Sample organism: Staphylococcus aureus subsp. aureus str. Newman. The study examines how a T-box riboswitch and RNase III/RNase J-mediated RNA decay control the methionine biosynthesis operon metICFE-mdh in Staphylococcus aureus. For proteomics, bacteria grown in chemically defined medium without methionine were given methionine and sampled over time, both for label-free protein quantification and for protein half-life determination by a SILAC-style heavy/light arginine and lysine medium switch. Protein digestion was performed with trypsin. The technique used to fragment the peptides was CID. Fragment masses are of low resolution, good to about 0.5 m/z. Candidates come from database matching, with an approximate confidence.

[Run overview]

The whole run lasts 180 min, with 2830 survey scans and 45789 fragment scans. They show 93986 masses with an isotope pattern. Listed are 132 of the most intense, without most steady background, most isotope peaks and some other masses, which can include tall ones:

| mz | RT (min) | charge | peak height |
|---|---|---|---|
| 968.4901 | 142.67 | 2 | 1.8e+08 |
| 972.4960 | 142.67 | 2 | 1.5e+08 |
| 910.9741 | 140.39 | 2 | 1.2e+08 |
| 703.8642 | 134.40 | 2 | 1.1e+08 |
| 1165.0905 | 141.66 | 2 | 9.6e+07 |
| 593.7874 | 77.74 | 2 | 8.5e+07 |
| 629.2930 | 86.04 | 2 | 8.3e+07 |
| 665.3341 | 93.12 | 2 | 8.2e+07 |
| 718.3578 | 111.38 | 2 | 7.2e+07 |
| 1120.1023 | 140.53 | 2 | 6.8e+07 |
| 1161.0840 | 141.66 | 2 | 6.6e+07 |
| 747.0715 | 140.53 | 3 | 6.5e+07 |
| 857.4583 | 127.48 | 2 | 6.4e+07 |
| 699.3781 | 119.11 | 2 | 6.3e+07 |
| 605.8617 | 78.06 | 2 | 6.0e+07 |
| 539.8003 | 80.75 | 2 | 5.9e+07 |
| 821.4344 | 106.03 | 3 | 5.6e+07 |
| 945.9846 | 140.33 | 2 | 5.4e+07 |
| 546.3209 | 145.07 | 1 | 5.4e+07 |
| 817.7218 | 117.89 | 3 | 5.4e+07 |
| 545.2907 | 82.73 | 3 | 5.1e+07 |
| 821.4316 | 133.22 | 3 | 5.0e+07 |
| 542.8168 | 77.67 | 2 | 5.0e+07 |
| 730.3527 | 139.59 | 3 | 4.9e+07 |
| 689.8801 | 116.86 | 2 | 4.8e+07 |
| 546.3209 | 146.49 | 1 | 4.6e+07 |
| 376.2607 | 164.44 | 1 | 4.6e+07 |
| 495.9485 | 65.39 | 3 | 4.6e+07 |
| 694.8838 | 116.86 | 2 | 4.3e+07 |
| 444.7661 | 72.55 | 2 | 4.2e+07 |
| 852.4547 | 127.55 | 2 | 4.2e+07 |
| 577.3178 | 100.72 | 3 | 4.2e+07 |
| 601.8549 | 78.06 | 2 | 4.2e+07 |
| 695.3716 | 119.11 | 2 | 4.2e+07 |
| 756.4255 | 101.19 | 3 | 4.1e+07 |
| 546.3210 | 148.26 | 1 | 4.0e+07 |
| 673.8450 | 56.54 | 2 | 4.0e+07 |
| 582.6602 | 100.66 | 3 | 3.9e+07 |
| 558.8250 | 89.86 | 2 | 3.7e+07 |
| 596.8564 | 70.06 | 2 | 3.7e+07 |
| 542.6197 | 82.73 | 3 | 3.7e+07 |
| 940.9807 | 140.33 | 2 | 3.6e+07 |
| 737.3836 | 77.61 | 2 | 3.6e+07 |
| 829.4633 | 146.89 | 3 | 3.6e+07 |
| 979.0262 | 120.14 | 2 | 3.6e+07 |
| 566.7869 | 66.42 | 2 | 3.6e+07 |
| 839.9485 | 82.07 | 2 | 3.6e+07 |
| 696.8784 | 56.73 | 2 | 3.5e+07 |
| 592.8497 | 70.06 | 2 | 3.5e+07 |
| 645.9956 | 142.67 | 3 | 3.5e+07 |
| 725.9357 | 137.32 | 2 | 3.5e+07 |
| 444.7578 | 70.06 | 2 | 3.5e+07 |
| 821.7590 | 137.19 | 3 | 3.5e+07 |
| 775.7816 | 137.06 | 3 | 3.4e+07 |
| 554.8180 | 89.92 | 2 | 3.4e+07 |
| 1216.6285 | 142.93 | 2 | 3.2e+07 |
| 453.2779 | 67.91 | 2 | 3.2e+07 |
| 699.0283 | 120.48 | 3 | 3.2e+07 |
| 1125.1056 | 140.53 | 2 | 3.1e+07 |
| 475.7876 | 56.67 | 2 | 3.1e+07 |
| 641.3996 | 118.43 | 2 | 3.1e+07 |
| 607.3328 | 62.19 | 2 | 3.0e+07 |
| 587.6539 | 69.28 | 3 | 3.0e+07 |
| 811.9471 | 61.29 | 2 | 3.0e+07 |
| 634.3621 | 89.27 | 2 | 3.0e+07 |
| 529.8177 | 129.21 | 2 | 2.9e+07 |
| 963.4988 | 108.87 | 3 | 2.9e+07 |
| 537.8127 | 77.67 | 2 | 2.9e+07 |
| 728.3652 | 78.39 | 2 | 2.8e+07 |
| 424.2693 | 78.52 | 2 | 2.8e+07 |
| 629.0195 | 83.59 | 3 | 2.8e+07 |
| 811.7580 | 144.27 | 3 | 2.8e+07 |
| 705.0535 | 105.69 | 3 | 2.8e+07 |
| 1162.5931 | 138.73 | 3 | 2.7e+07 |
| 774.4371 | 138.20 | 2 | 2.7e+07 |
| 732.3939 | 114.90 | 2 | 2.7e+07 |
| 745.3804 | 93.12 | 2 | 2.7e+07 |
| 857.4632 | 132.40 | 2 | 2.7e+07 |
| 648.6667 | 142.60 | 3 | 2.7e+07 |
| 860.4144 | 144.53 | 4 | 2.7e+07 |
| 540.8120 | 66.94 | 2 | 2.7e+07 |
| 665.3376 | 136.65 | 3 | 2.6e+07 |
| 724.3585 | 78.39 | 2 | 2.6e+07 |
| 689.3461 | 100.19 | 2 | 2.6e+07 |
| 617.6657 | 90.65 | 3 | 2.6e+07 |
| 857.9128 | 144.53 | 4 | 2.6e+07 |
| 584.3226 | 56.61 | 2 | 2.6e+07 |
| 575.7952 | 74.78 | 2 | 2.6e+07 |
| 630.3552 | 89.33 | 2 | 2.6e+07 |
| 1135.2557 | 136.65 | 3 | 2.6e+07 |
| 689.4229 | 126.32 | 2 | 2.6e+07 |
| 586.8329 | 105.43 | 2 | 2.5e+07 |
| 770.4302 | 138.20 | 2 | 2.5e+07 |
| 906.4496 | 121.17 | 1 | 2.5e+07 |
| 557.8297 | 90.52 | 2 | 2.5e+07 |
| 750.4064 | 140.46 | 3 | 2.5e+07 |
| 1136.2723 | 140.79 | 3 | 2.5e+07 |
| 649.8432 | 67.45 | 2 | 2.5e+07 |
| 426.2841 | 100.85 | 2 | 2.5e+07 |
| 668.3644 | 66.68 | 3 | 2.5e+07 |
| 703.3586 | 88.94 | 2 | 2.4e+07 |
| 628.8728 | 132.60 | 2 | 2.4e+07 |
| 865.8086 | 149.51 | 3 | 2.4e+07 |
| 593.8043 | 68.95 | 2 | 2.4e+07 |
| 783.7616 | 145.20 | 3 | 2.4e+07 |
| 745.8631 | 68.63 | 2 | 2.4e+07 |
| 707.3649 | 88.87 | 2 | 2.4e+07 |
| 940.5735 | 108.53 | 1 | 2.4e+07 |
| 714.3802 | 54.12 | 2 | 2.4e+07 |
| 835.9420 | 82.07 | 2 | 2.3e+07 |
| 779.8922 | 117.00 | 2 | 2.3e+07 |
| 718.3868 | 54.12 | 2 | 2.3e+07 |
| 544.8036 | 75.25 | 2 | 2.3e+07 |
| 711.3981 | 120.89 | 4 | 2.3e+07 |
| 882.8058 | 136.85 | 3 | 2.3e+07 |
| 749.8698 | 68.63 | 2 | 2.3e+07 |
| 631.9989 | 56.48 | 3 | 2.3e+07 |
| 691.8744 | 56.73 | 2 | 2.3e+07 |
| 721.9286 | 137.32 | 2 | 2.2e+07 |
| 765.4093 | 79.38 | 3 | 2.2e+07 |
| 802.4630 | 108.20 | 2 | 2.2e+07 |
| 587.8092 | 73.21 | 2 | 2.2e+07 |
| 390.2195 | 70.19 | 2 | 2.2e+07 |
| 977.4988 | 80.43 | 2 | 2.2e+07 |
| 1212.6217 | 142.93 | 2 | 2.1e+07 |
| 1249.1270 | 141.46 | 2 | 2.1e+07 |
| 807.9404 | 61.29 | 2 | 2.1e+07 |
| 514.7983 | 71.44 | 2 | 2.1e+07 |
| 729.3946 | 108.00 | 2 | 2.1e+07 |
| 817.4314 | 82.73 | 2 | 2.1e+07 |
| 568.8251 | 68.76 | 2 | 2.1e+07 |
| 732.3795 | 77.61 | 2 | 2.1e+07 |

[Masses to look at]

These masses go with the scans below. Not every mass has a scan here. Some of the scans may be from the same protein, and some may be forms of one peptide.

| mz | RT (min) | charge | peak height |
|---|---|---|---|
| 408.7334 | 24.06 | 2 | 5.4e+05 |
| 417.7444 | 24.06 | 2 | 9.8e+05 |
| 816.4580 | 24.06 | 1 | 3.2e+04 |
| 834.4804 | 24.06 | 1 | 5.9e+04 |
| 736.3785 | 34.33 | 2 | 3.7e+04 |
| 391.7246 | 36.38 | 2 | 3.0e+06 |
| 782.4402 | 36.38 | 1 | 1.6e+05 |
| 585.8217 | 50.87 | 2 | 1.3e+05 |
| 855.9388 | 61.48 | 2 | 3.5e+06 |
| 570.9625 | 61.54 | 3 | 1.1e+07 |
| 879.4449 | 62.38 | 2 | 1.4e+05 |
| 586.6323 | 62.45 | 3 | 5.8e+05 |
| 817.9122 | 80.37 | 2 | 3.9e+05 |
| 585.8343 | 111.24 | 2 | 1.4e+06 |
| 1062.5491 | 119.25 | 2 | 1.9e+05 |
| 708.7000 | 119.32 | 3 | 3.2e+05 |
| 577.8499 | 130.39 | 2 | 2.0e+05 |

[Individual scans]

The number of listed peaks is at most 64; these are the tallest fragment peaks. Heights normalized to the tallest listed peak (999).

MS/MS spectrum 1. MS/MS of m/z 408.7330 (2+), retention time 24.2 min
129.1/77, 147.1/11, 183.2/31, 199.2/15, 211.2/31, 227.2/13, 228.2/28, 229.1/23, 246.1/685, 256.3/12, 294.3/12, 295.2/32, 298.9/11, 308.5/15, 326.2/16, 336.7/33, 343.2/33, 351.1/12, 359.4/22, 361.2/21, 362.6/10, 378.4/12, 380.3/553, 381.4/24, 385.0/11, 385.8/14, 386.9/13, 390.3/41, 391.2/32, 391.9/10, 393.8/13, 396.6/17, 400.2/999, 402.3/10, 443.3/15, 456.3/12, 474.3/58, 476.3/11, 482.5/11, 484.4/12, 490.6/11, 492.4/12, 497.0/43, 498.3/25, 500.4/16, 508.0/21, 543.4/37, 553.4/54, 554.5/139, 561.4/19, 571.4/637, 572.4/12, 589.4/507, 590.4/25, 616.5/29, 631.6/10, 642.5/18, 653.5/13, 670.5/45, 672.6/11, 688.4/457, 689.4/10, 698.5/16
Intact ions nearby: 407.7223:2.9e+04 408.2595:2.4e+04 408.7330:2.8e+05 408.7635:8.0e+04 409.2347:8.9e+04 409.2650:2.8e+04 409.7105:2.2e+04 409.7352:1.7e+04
Matched peaks:
m/z 246.1: y2
m/z 361.2: y3
m/z 474.3: y4
m/z 589.4: y5
m/z 295.2: y5++
m/z 688.4: y6
m/z 571.4: b5
m/z 670.5: y6-H2O
m/z 211.2: b2-NH3
m/z 553.4: b5-H2O
m/z 554.5: b5-NH3
m/z 543.4: a5
m/z 400.2: p-H2O++
m/z 572.4: b5 isotope
m/z 590.4: y5 isotope
m/z 689.4: y6 isotope
What it could be:
1. KVDLDAR, probability 99%
From: Small ribosomal subunit protein uS3 (rpsC, A6QJ86)

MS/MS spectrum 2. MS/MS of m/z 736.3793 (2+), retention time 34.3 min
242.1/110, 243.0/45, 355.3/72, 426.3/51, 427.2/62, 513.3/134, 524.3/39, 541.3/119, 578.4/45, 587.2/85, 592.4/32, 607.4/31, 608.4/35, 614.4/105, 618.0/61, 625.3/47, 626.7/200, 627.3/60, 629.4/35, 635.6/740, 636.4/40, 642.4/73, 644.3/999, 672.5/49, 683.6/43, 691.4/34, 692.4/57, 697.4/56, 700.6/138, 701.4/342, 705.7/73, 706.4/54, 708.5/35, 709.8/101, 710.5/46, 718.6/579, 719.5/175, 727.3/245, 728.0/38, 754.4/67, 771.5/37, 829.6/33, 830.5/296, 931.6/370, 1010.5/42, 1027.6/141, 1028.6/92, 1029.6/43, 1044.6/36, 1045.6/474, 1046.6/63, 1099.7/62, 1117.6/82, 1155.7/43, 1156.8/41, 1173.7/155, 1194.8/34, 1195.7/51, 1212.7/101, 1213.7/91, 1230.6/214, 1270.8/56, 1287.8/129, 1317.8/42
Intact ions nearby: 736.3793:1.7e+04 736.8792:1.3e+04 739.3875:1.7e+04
Matched peaks:
m/z 242.1: y2
m/z 355.3: y3
m/z 426.3: y4
m/z 614.4: y6
m/z 701.4: y7
m/z 830.5: y8
m/z 931.6: y9
m/z 1045.6: y10
m/z 1173.7: y11
m/z 587.2: y11++
m/z 1287.8: y12
m/z 644.3: y12++
m/z 427.2: b4
m/z 541.3: b5
m/z 642.4: b6
m/z 771.5: b7
m/z 1117.6: b11
m/z 1230.6: b12
m/z 1317.8: b13
m/z 1027.6: y10-H2O
m/z 1155.7: y11-H2O
m/z 635.6: y12-H2O++
m/z 524.3: b5-NH3
m/z 625.3: b6-NH3
m/z 754.4: b7-NH3
m/z 1212.7: b12-H2O
m/z 513.3: y5 or a5
m/z 727.3: p-H2O++
What it could be:
1. AINQNTESTSAISK[Label:13C(6)15N(2)], probability 99%
From: Uncharacterized protein (NWMN_0413, A0A0H3KAX8)

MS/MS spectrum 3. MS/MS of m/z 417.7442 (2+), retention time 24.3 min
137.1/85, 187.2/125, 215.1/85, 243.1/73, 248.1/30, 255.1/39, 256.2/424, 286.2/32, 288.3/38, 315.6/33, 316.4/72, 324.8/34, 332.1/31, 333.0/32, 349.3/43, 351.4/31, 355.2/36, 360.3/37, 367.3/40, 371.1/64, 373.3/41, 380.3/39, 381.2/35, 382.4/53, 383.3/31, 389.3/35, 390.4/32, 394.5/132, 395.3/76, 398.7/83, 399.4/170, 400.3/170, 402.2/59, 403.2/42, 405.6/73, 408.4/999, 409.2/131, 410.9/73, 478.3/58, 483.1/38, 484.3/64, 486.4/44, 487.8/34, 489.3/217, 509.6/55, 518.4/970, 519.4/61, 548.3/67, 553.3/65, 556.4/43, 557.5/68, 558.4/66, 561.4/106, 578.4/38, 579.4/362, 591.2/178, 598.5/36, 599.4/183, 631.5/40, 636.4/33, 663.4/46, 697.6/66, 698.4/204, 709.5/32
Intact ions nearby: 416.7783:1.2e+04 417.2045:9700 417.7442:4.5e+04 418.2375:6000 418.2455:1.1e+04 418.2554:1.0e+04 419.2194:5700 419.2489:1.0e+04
Matched peaks:
m/z 256.2: y2
m/z 484.3: y4
m/z 599.4: y5
m/z 698.4: y6
m/z 351.4: b3
m/z 579.4: b5
m/z 561.4: b5-H2O
m/z 408.4: p-H2O++
What it could be:
1. K[Label:13C(6)15N(2)]VDLDAR[Label:13C(6)15N(4)], probability 98%
From: Small ribosomal subunit protein uS3 (rpsC, A6QJ86)

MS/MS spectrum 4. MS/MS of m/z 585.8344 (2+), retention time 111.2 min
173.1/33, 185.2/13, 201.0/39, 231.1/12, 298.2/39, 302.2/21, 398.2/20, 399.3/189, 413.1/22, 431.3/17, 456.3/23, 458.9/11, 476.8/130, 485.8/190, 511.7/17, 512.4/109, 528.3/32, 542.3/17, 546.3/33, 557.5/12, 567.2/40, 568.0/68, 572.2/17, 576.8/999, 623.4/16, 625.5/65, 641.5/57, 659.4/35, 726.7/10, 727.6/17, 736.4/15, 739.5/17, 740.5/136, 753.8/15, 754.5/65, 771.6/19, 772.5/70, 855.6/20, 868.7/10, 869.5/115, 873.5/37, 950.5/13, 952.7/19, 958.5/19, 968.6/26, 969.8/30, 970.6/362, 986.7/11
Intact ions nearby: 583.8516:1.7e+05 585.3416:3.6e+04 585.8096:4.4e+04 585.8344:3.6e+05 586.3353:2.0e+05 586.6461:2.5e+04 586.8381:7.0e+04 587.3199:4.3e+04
Matched peaks:
m/z 185.2: y1
m/z 298.2: y2
m/z 399.3: y3
m/z 512.4: y4
m/z 625.5: y5
m/z 740.5: y6
m/z 869.5: y7
m/z 970.6: y8
m/z 485.8: y8++
m/z 201.0: b2
m/z 302.2: b3
m/z 546.3: b5
m/z 659.4: b6
m/z 772.5: b7
m/z 873.5: b8
m/z 476.8: y8-H2O++
m/z 413.1: b4-H2O
m/z 528.3: b5-H2O
m/z 641.5: b6-H2O
m/z 754.5: b7-H2O
m/z 968.6: b9-H2O
m/z 173.1: a2
m/z 576.8: p-H2O++
What it could be:
1. SLTEDLLTLR[Label:13C(6)15N(4)], probability 99%
From: Uncharacterized protein (NWMN_0685, A0A0H3K7J3)

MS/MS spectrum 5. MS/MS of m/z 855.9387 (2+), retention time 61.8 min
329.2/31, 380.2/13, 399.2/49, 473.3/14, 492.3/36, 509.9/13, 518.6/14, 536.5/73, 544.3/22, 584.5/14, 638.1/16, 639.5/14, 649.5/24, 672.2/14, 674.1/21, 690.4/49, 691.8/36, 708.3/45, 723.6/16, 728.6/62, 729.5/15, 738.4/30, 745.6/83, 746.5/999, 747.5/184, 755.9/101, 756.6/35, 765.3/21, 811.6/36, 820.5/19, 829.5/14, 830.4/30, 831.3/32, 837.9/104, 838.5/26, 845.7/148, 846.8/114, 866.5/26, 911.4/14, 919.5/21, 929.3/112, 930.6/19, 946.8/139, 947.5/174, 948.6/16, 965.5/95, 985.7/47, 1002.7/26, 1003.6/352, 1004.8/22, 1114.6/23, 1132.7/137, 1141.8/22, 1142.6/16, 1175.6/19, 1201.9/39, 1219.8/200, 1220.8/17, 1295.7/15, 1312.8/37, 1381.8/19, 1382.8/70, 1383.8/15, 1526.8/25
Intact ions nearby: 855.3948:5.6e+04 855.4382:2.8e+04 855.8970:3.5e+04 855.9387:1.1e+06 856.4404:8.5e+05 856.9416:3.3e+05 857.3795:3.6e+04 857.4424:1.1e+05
Matched peaks:
m/z 399.2: y3
m/z 536.5: y4
m/z 649.5: y5
m/z 746.5: y6
m/z 845.7: y7
m/z 946.8: y8
m/z 1003.6: y9
m/z 1132.7: y10
m/z 1219.8: y11
m/z 1382.8: y12
m/z 755.9: y13++
m/z 329.2: b3
m/z 492.3: b4
m/z 708.3: b6
m/z 765.3: b7
m/z 866.5: b8
m/z 965.5: b9
m/z 1312.8: b12
m/z 1526.8: b14
m/z 728.6: y6-H2O
m/z 985.7: y9-H2O
m/z 811.6: y14-H2O++
m/z 690.4: b6-H2O
m/z 947.5: b9-H2O
m/z 1295.7: b12-NH3
m/z 838.5: a8
m/z 747.5: y6 isotope
m/z 1004.8: y9 isotope
m/z 1220.8: y11 isotope
m/z 1383.8: y12 isotope
What it could be:
1. AEQYSEGTVPLHTLR[Label:13C(6)15N(4)], probability 99%
From: Small ribosomal subunit protein uS3 (rpsC, A6QJ86)

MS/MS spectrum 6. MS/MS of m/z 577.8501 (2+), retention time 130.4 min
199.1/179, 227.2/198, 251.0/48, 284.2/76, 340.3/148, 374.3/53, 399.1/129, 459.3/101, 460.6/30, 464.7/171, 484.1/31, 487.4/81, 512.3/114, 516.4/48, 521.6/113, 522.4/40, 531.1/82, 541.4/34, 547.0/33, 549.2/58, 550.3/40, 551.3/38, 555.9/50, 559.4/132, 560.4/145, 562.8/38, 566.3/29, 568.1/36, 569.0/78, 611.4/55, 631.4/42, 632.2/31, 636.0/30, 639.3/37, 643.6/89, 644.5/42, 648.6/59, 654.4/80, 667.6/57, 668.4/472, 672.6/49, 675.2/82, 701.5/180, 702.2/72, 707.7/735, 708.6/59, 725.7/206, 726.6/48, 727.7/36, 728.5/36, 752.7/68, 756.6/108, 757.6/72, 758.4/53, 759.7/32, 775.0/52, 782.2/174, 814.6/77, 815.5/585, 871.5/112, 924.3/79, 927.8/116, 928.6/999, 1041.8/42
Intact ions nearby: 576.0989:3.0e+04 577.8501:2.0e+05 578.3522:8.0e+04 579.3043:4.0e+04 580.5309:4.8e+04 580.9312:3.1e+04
Matched peaks:
m/z 284.2: y2
m/z 399.1: y3
m/z 512.3: y4
m/z 611.4: y5
m/z 668.4: y6
m/z 815.5: y7
m/z 928.6: y8
m/z 464.7: y8++
m/z 521.6: y9++
m/z 227.2: b2
m/z 340.3: b3
m/z 487.4: b4
m/z 643.6: b6
m/z 756.6: b7
m/z 871.5: b8
m/z 199.1: a2
m/z 459.3: a4
m/z 516.4: a5
m/z 569.0: p-H2O++
m/z 644.5: b6 isotope
What it could be:
1. LLLFGVLDEK[Label:13C(6)15N(2)], probability 99%
From: Cytochrome D ubiquinol oxidase, subunit I (cydA, A0A0H3K7Z3)

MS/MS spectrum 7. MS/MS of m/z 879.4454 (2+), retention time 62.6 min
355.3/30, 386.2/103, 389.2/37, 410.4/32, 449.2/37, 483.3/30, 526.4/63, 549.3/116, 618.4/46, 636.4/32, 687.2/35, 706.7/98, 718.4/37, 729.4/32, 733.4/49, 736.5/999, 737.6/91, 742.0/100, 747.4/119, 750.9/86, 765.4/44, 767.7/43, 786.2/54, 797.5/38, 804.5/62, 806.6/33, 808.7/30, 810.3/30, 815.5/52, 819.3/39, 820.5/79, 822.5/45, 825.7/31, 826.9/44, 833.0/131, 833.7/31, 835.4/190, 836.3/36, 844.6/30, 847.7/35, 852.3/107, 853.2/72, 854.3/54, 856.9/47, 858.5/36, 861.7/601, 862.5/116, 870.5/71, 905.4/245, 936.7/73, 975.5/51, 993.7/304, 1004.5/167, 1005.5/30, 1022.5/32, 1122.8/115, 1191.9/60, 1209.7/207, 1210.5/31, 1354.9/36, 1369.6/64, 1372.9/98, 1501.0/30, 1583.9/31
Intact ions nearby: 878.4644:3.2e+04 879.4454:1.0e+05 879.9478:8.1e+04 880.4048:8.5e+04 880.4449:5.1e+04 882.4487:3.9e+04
Matched peaks:
m/z 389.2: y3
m/z 526.4: y4
m/z 736.5: y6
m/z 835.4: y7
m/z 936.7: y8
m/z 993.7: y9
m/z 1122.8: y10
m/z 1209.7: y11
m/z 1372.9: y12
m/z 1501.0: y13
m/z 750.9: y13++
m/z 815.5: y14++
m/z 386.2: b3
m/z 549.3: b4
m/z 636.4: b5
m/z 765.4: b6
m/z 822.5: b7
m/z 1022.5: b9
m/z 1369.6: b12
m/z 1583.9: b14
m/z 718.4: y6-H2O
m/z 975.5: y9-H2O
m/z 1354.9: y12-H2O
m/z 742.0: y13-H2O++
m/z 618.4: b5-H2O
m/z 747.4: b6-H2O
m/z 905.4: b8-H2O
m/z 1004.5: b9-H2O
m/z 870.5: p-H2O++
m/z 737.6: y6 isotope
m/z 836.3: y7 isotope
What it could be:
1. [Carbamidomethyl]-AEQYSEGTVPLHTLR, probability 90%
From: Small ribosomal subunit protein uS3 (rpsC, A6QJ86)

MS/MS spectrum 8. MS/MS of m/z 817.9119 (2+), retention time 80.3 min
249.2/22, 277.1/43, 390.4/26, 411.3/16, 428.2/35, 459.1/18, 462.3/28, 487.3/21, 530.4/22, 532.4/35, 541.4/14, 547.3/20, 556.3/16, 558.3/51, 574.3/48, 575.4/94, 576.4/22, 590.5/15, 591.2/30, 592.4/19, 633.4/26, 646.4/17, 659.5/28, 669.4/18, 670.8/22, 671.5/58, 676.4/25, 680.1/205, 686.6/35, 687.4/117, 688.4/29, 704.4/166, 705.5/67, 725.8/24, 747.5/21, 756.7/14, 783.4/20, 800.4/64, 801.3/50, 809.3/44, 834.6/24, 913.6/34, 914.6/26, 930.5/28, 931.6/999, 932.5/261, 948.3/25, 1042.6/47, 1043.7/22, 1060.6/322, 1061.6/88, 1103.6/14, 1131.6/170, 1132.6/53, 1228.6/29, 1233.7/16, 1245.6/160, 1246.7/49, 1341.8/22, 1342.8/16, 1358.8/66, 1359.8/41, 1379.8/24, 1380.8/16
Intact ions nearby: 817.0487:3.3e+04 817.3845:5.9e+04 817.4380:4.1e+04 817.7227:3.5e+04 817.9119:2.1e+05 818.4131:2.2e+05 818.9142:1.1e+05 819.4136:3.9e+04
Matched peaks:
m/z 532.4: y4
m/z 633.4: y5
m/z 747.5: y6
m/z 834.6: y7
m/z 931.6: y8
m/z 1060.6: y9
m/z 1131.6: y10
m/z 1245.6: y11
m/z 1358.8: y12
m/z 680.1: y12++
m/z 277.1: b2
m/z 390.4: b3
m/z 575.4: b5
m/z 704.4: b6
m/z 1103.6: b10
m/z 1379.8: b12
m/z 913.6: y8-H2O
m/z 1042.6: y9-H2O
m/z 1228.6: y11-NH3
m/z 1341.8: y12-NH3
m/z 487.3: b4-NH3
m/z 558.3: b5-NH3
m/z 686.6: b6-H2O
m/z 687.4: b6-NH3
m/z 1233.7: b11-NH3
m/z 249.2: a2
m/z 547.3: a5
m/z 676.4: a6
m/z 576.4: b5 isotope
m/z 688.4: b6-NH3 isotope
m/z 705.5: b6 isotope
m/z 932.5: y8 isotope
m/z 1043.7: y9-H2O isotope
m/z 1061.6: y9 isotope
m/z 1132.6: y10 isotope
m/z 1246.7: y11 isotope
m/z 1342.8: y12-NH3 isotope
m/z 1359.8: y12 isotope
m/z 1380.8: b12 isotope
What it could be:
1. YILNAEPSNTFETK[Label:13C(6)15N(2)], probability 99%
From: Uncharacterized protein (NWMN_0271, A0A0H3K9E4)

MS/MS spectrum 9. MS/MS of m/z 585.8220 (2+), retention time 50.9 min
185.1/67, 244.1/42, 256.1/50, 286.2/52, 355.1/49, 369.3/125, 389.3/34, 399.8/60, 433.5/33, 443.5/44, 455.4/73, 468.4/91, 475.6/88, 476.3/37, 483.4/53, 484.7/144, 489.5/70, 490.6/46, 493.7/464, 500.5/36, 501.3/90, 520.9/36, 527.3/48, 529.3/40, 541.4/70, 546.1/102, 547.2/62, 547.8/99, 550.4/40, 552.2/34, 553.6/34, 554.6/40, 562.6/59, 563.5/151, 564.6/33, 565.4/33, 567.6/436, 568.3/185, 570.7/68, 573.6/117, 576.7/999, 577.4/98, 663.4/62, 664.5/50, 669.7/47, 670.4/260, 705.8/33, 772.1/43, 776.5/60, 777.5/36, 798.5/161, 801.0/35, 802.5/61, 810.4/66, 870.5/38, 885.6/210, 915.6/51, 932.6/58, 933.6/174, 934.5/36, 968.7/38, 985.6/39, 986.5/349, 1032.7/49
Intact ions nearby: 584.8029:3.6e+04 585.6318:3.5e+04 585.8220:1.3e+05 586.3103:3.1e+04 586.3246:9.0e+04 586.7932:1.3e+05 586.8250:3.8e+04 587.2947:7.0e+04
Matched peaks:
m/z 256.1: y2
m/z 369.3: y3
m/z 468.4: y4
m/z 670.4: y6
m/z 798.5: y7
m/z 399.8: y7++
m/z 885.6: y8
m/z 986.5: y9
m/z 493.7: y9++
m/z 550.4: y10++
m/z 286.2: b3
m/z 501.3: b5
m/z 802.5: b8
m/z 915.6: b9
m/z 355.1: b4-H2O
m/z 576.7: p-H2O++
What it could be:
1. AITSQSDVLAR[Label:13C(6)15N(4)], probability 99%
From: Uncharacterized protein (NWMN_0271, A0A0H3K9E4)

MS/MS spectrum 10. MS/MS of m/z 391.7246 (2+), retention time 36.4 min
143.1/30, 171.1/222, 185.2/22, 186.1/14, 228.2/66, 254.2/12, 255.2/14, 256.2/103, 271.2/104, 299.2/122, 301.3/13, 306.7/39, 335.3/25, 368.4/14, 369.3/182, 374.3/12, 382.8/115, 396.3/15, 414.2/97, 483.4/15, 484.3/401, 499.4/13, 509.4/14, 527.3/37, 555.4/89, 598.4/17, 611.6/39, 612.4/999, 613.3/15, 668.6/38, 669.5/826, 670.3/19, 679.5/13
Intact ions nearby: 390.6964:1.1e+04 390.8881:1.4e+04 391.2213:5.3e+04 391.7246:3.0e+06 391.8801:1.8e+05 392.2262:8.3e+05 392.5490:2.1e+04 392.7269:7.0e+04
Matched peaks:
m/z 185.2: y1
m/z 256.2: y2
m/z 369.3: y3
m/z 484.3: y4
m/z 555.4: y5
m/z 612.4: y6
m/z 306.7: y6++
m/z 669.5: y7
m/z 335.3: y7++
m/z 171.1: b2
m/z 228.2: b3
m/z 299.2: b4
m/z 414.2: b5
m/z 527.3: b6
m/z 598.4: b7
m/z 143.1: a2
m/z 271.2: a4
m/z 382.8: p-H2O++
m/z 613.3: y6 isotope
m/z 670.3: y7 isotope
What it could be:
1. LGGADIAR[Label:13C(6)15N(4)], probability 99%
From: Small ribosomal subunit protein uS3 (rpsC, A6QJ86)

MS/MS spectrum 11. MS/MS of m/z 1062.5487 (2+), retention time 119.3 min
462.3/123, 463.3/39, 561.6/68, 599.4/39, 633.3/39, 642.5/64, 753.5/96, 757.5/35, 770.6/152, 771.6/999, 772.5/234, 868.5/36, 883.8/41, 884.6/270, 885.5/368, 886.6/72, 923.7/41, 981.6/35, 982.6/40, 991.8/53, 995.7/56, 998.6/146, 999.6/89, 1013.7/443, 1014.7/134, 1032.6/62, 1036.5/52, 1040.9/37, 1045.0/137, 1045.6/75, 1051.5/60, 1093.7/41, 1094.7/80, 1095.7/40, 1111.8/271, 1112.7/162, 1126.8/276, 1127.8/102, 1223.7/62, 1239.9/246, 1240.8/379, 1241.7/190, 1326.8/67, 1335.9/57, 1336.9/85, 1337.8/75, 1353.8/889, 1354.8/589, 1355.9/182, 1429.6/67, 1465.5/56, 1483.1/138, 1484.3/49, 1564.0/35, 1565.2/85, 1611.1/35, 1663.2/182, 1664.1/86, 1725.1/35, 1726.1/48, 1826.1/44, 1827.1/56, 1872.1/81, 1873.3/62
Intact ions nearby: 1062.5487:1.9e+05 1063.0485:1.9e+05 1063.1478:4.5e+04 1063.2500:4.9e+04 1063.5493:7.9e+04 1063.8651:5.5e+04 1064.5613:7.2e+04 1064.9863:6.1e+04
Matched peaks:
m/z 462.3: y4
m/z 561.6: y5
m/z 771.6: y7
m/z 884.6: y8
m/z 1013.7: y9
m/z 1126.8: y10
m/z 1239.9: y11
m/z 1483.1: y13
m/z 1611.1: y14
m/z 1725.1: y15
m/z 1872.1: y16
m/z 642.5: b5
m/z 770.6: b6
m/z 885.5: b7
m/z 998.6: b8
m/z 1111.8: b9
m/z 1240.8: b10
m/z 1353.8: b11
m/z 1564.0: b13
m/z 1663.2: b14
m/z 1826.1: b15
m/z 995.7: y9-H2O
m/z 868.5: b7-NH3
m/z 981.6: b8-NH3
m/z 1093.7: b9-H2O
m/z 1094.7: b9-NH3
m/z 1223.7: b10-NH3
m/z 1335.9: b11-H2O
m/z 753.5: b6-NH3 or y7-H2O
m/z 1336.9: y12-H2O or b11-NH3
m/z 463.3: y4 isotope
m/z 772.5: y7 isotope
m/z 886.6: b7 isotope
m/z 999.6: b8 isotope
m/z 1014.7: y9 isotope
m/z 1095.7: b9-NH3 isotope
m/z 1112.7: b9 isotope
m/z 1127.8: y10 isotope
m/z 1241.7: b10 isotope
m/z 1484.3: y13 isotope
m/z 1664.1: b14 isotope
m/z 1827.1: b15 isotope
m/z 1873.3: y16 isotope
What it could be:
1. HDFNQQDLIEIPIVYGSK[Label:13C(6)15N(2)], probability 99%
From: Uncharacterized protein (NWMN_0685, A0A0H3K7J3)

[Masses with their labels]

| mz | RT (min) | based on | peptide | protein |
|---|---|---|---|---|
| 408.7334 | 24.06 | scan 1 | KVDLDAR | rpsC |
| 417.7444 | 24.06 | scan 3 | K[Label:13C(6)15N(2)]VDLDAR[Label:13C(6)15N(4)] | rpsC |
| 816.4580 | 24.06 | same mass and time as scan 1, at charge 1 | KVDLDAR | rpsC |
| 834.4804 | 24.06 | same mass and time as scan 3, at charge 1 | K[Label:13C(6)15N(2)]VDLDAR[Label:13C(6)15N(4)] | rpsC |
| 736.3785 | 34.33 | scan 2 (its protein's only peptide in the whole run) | AINQNTESTSAISK[Label:13C(6)15N(2)] | Uncharacterized protein (A0A0H3KAX8) (rests on one peptide) |
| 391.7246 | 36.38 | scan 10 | LGGADIAR[Label:13C(6)15N(4)] | rpsC |
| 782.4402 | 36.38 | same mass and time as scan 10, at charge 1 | LGGADIAR[Label:13C(6)15N(4)] | rpsC |
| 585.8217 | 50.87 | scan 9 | AITSQSDVLAR[Label:13C(6)15N(4)] | Uncharacterized protein (A0A0H3K9E4) |
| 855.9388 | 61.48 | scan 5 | AEQYSEGTVPLHTLR[Label:13C(6)15N(4)] | rpsC |
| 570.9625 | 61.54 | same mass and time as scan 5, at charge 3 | AEQYSEGTVPLHTLR[Label:13C(6)15N(4)] | rpsC |
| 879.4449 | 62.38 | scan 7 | [Carbamidomethyl]-AEQYSEGTVPLHTLR | rpsC |
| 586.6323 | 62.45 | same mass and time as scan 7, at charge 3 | [Carbamidomethyl]-AEQYSEGTVPLHTLR | rpsC |
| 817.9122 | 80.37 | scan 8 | YILNAEPSNTFETK[Label:13C(6)15N(2)] | Uncharacterized protein (A0A0H3K9E4) |
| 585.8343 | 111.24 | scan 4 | SLTEDLLTLR[Label:13C(6)15N(4)] | Uncharacterized protein (A0A0H3K7J3) |
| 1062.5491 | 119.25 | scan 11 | HDFNQQDLIEIPIVYGSK[Label:13C(6)15N(2)] | Uncharacterized protein (A0A0H3K7J3) |
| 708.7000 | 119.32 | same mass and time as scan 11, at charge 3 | HDFNQQDLIEIPIVYGSK[Label:13C(6)15N(2)] | Uncharacterized protein (A0A0H3K7J3) |
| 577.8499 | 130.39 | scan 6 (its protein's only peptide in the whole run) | LLLFGVLDEK[Label:13C(6)15N(2)] | cydA (rests on one peptide) |

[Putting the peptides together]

- Scans 1, 3, 5, 7 and 10: 3 peptides of Small ribosomal subunit protein uS3 (rpsC, A6QJ86). These scans cover residues 107-113 and 156-178 of its 217 residues.
- Scans 4 and 11: 2 peptides of Uncharacterized protein (NWMN_0685, A0A0H3K7J3). These scans cover residues 22-31 and 87-104 of its 236 residues.
- Scans 8 and 9: 2 peptides of Uncharacterized protein (NWMN_0271, A0A0H3K9E4). These scans cover residues 193-203 and 219-232 of its 262 residues.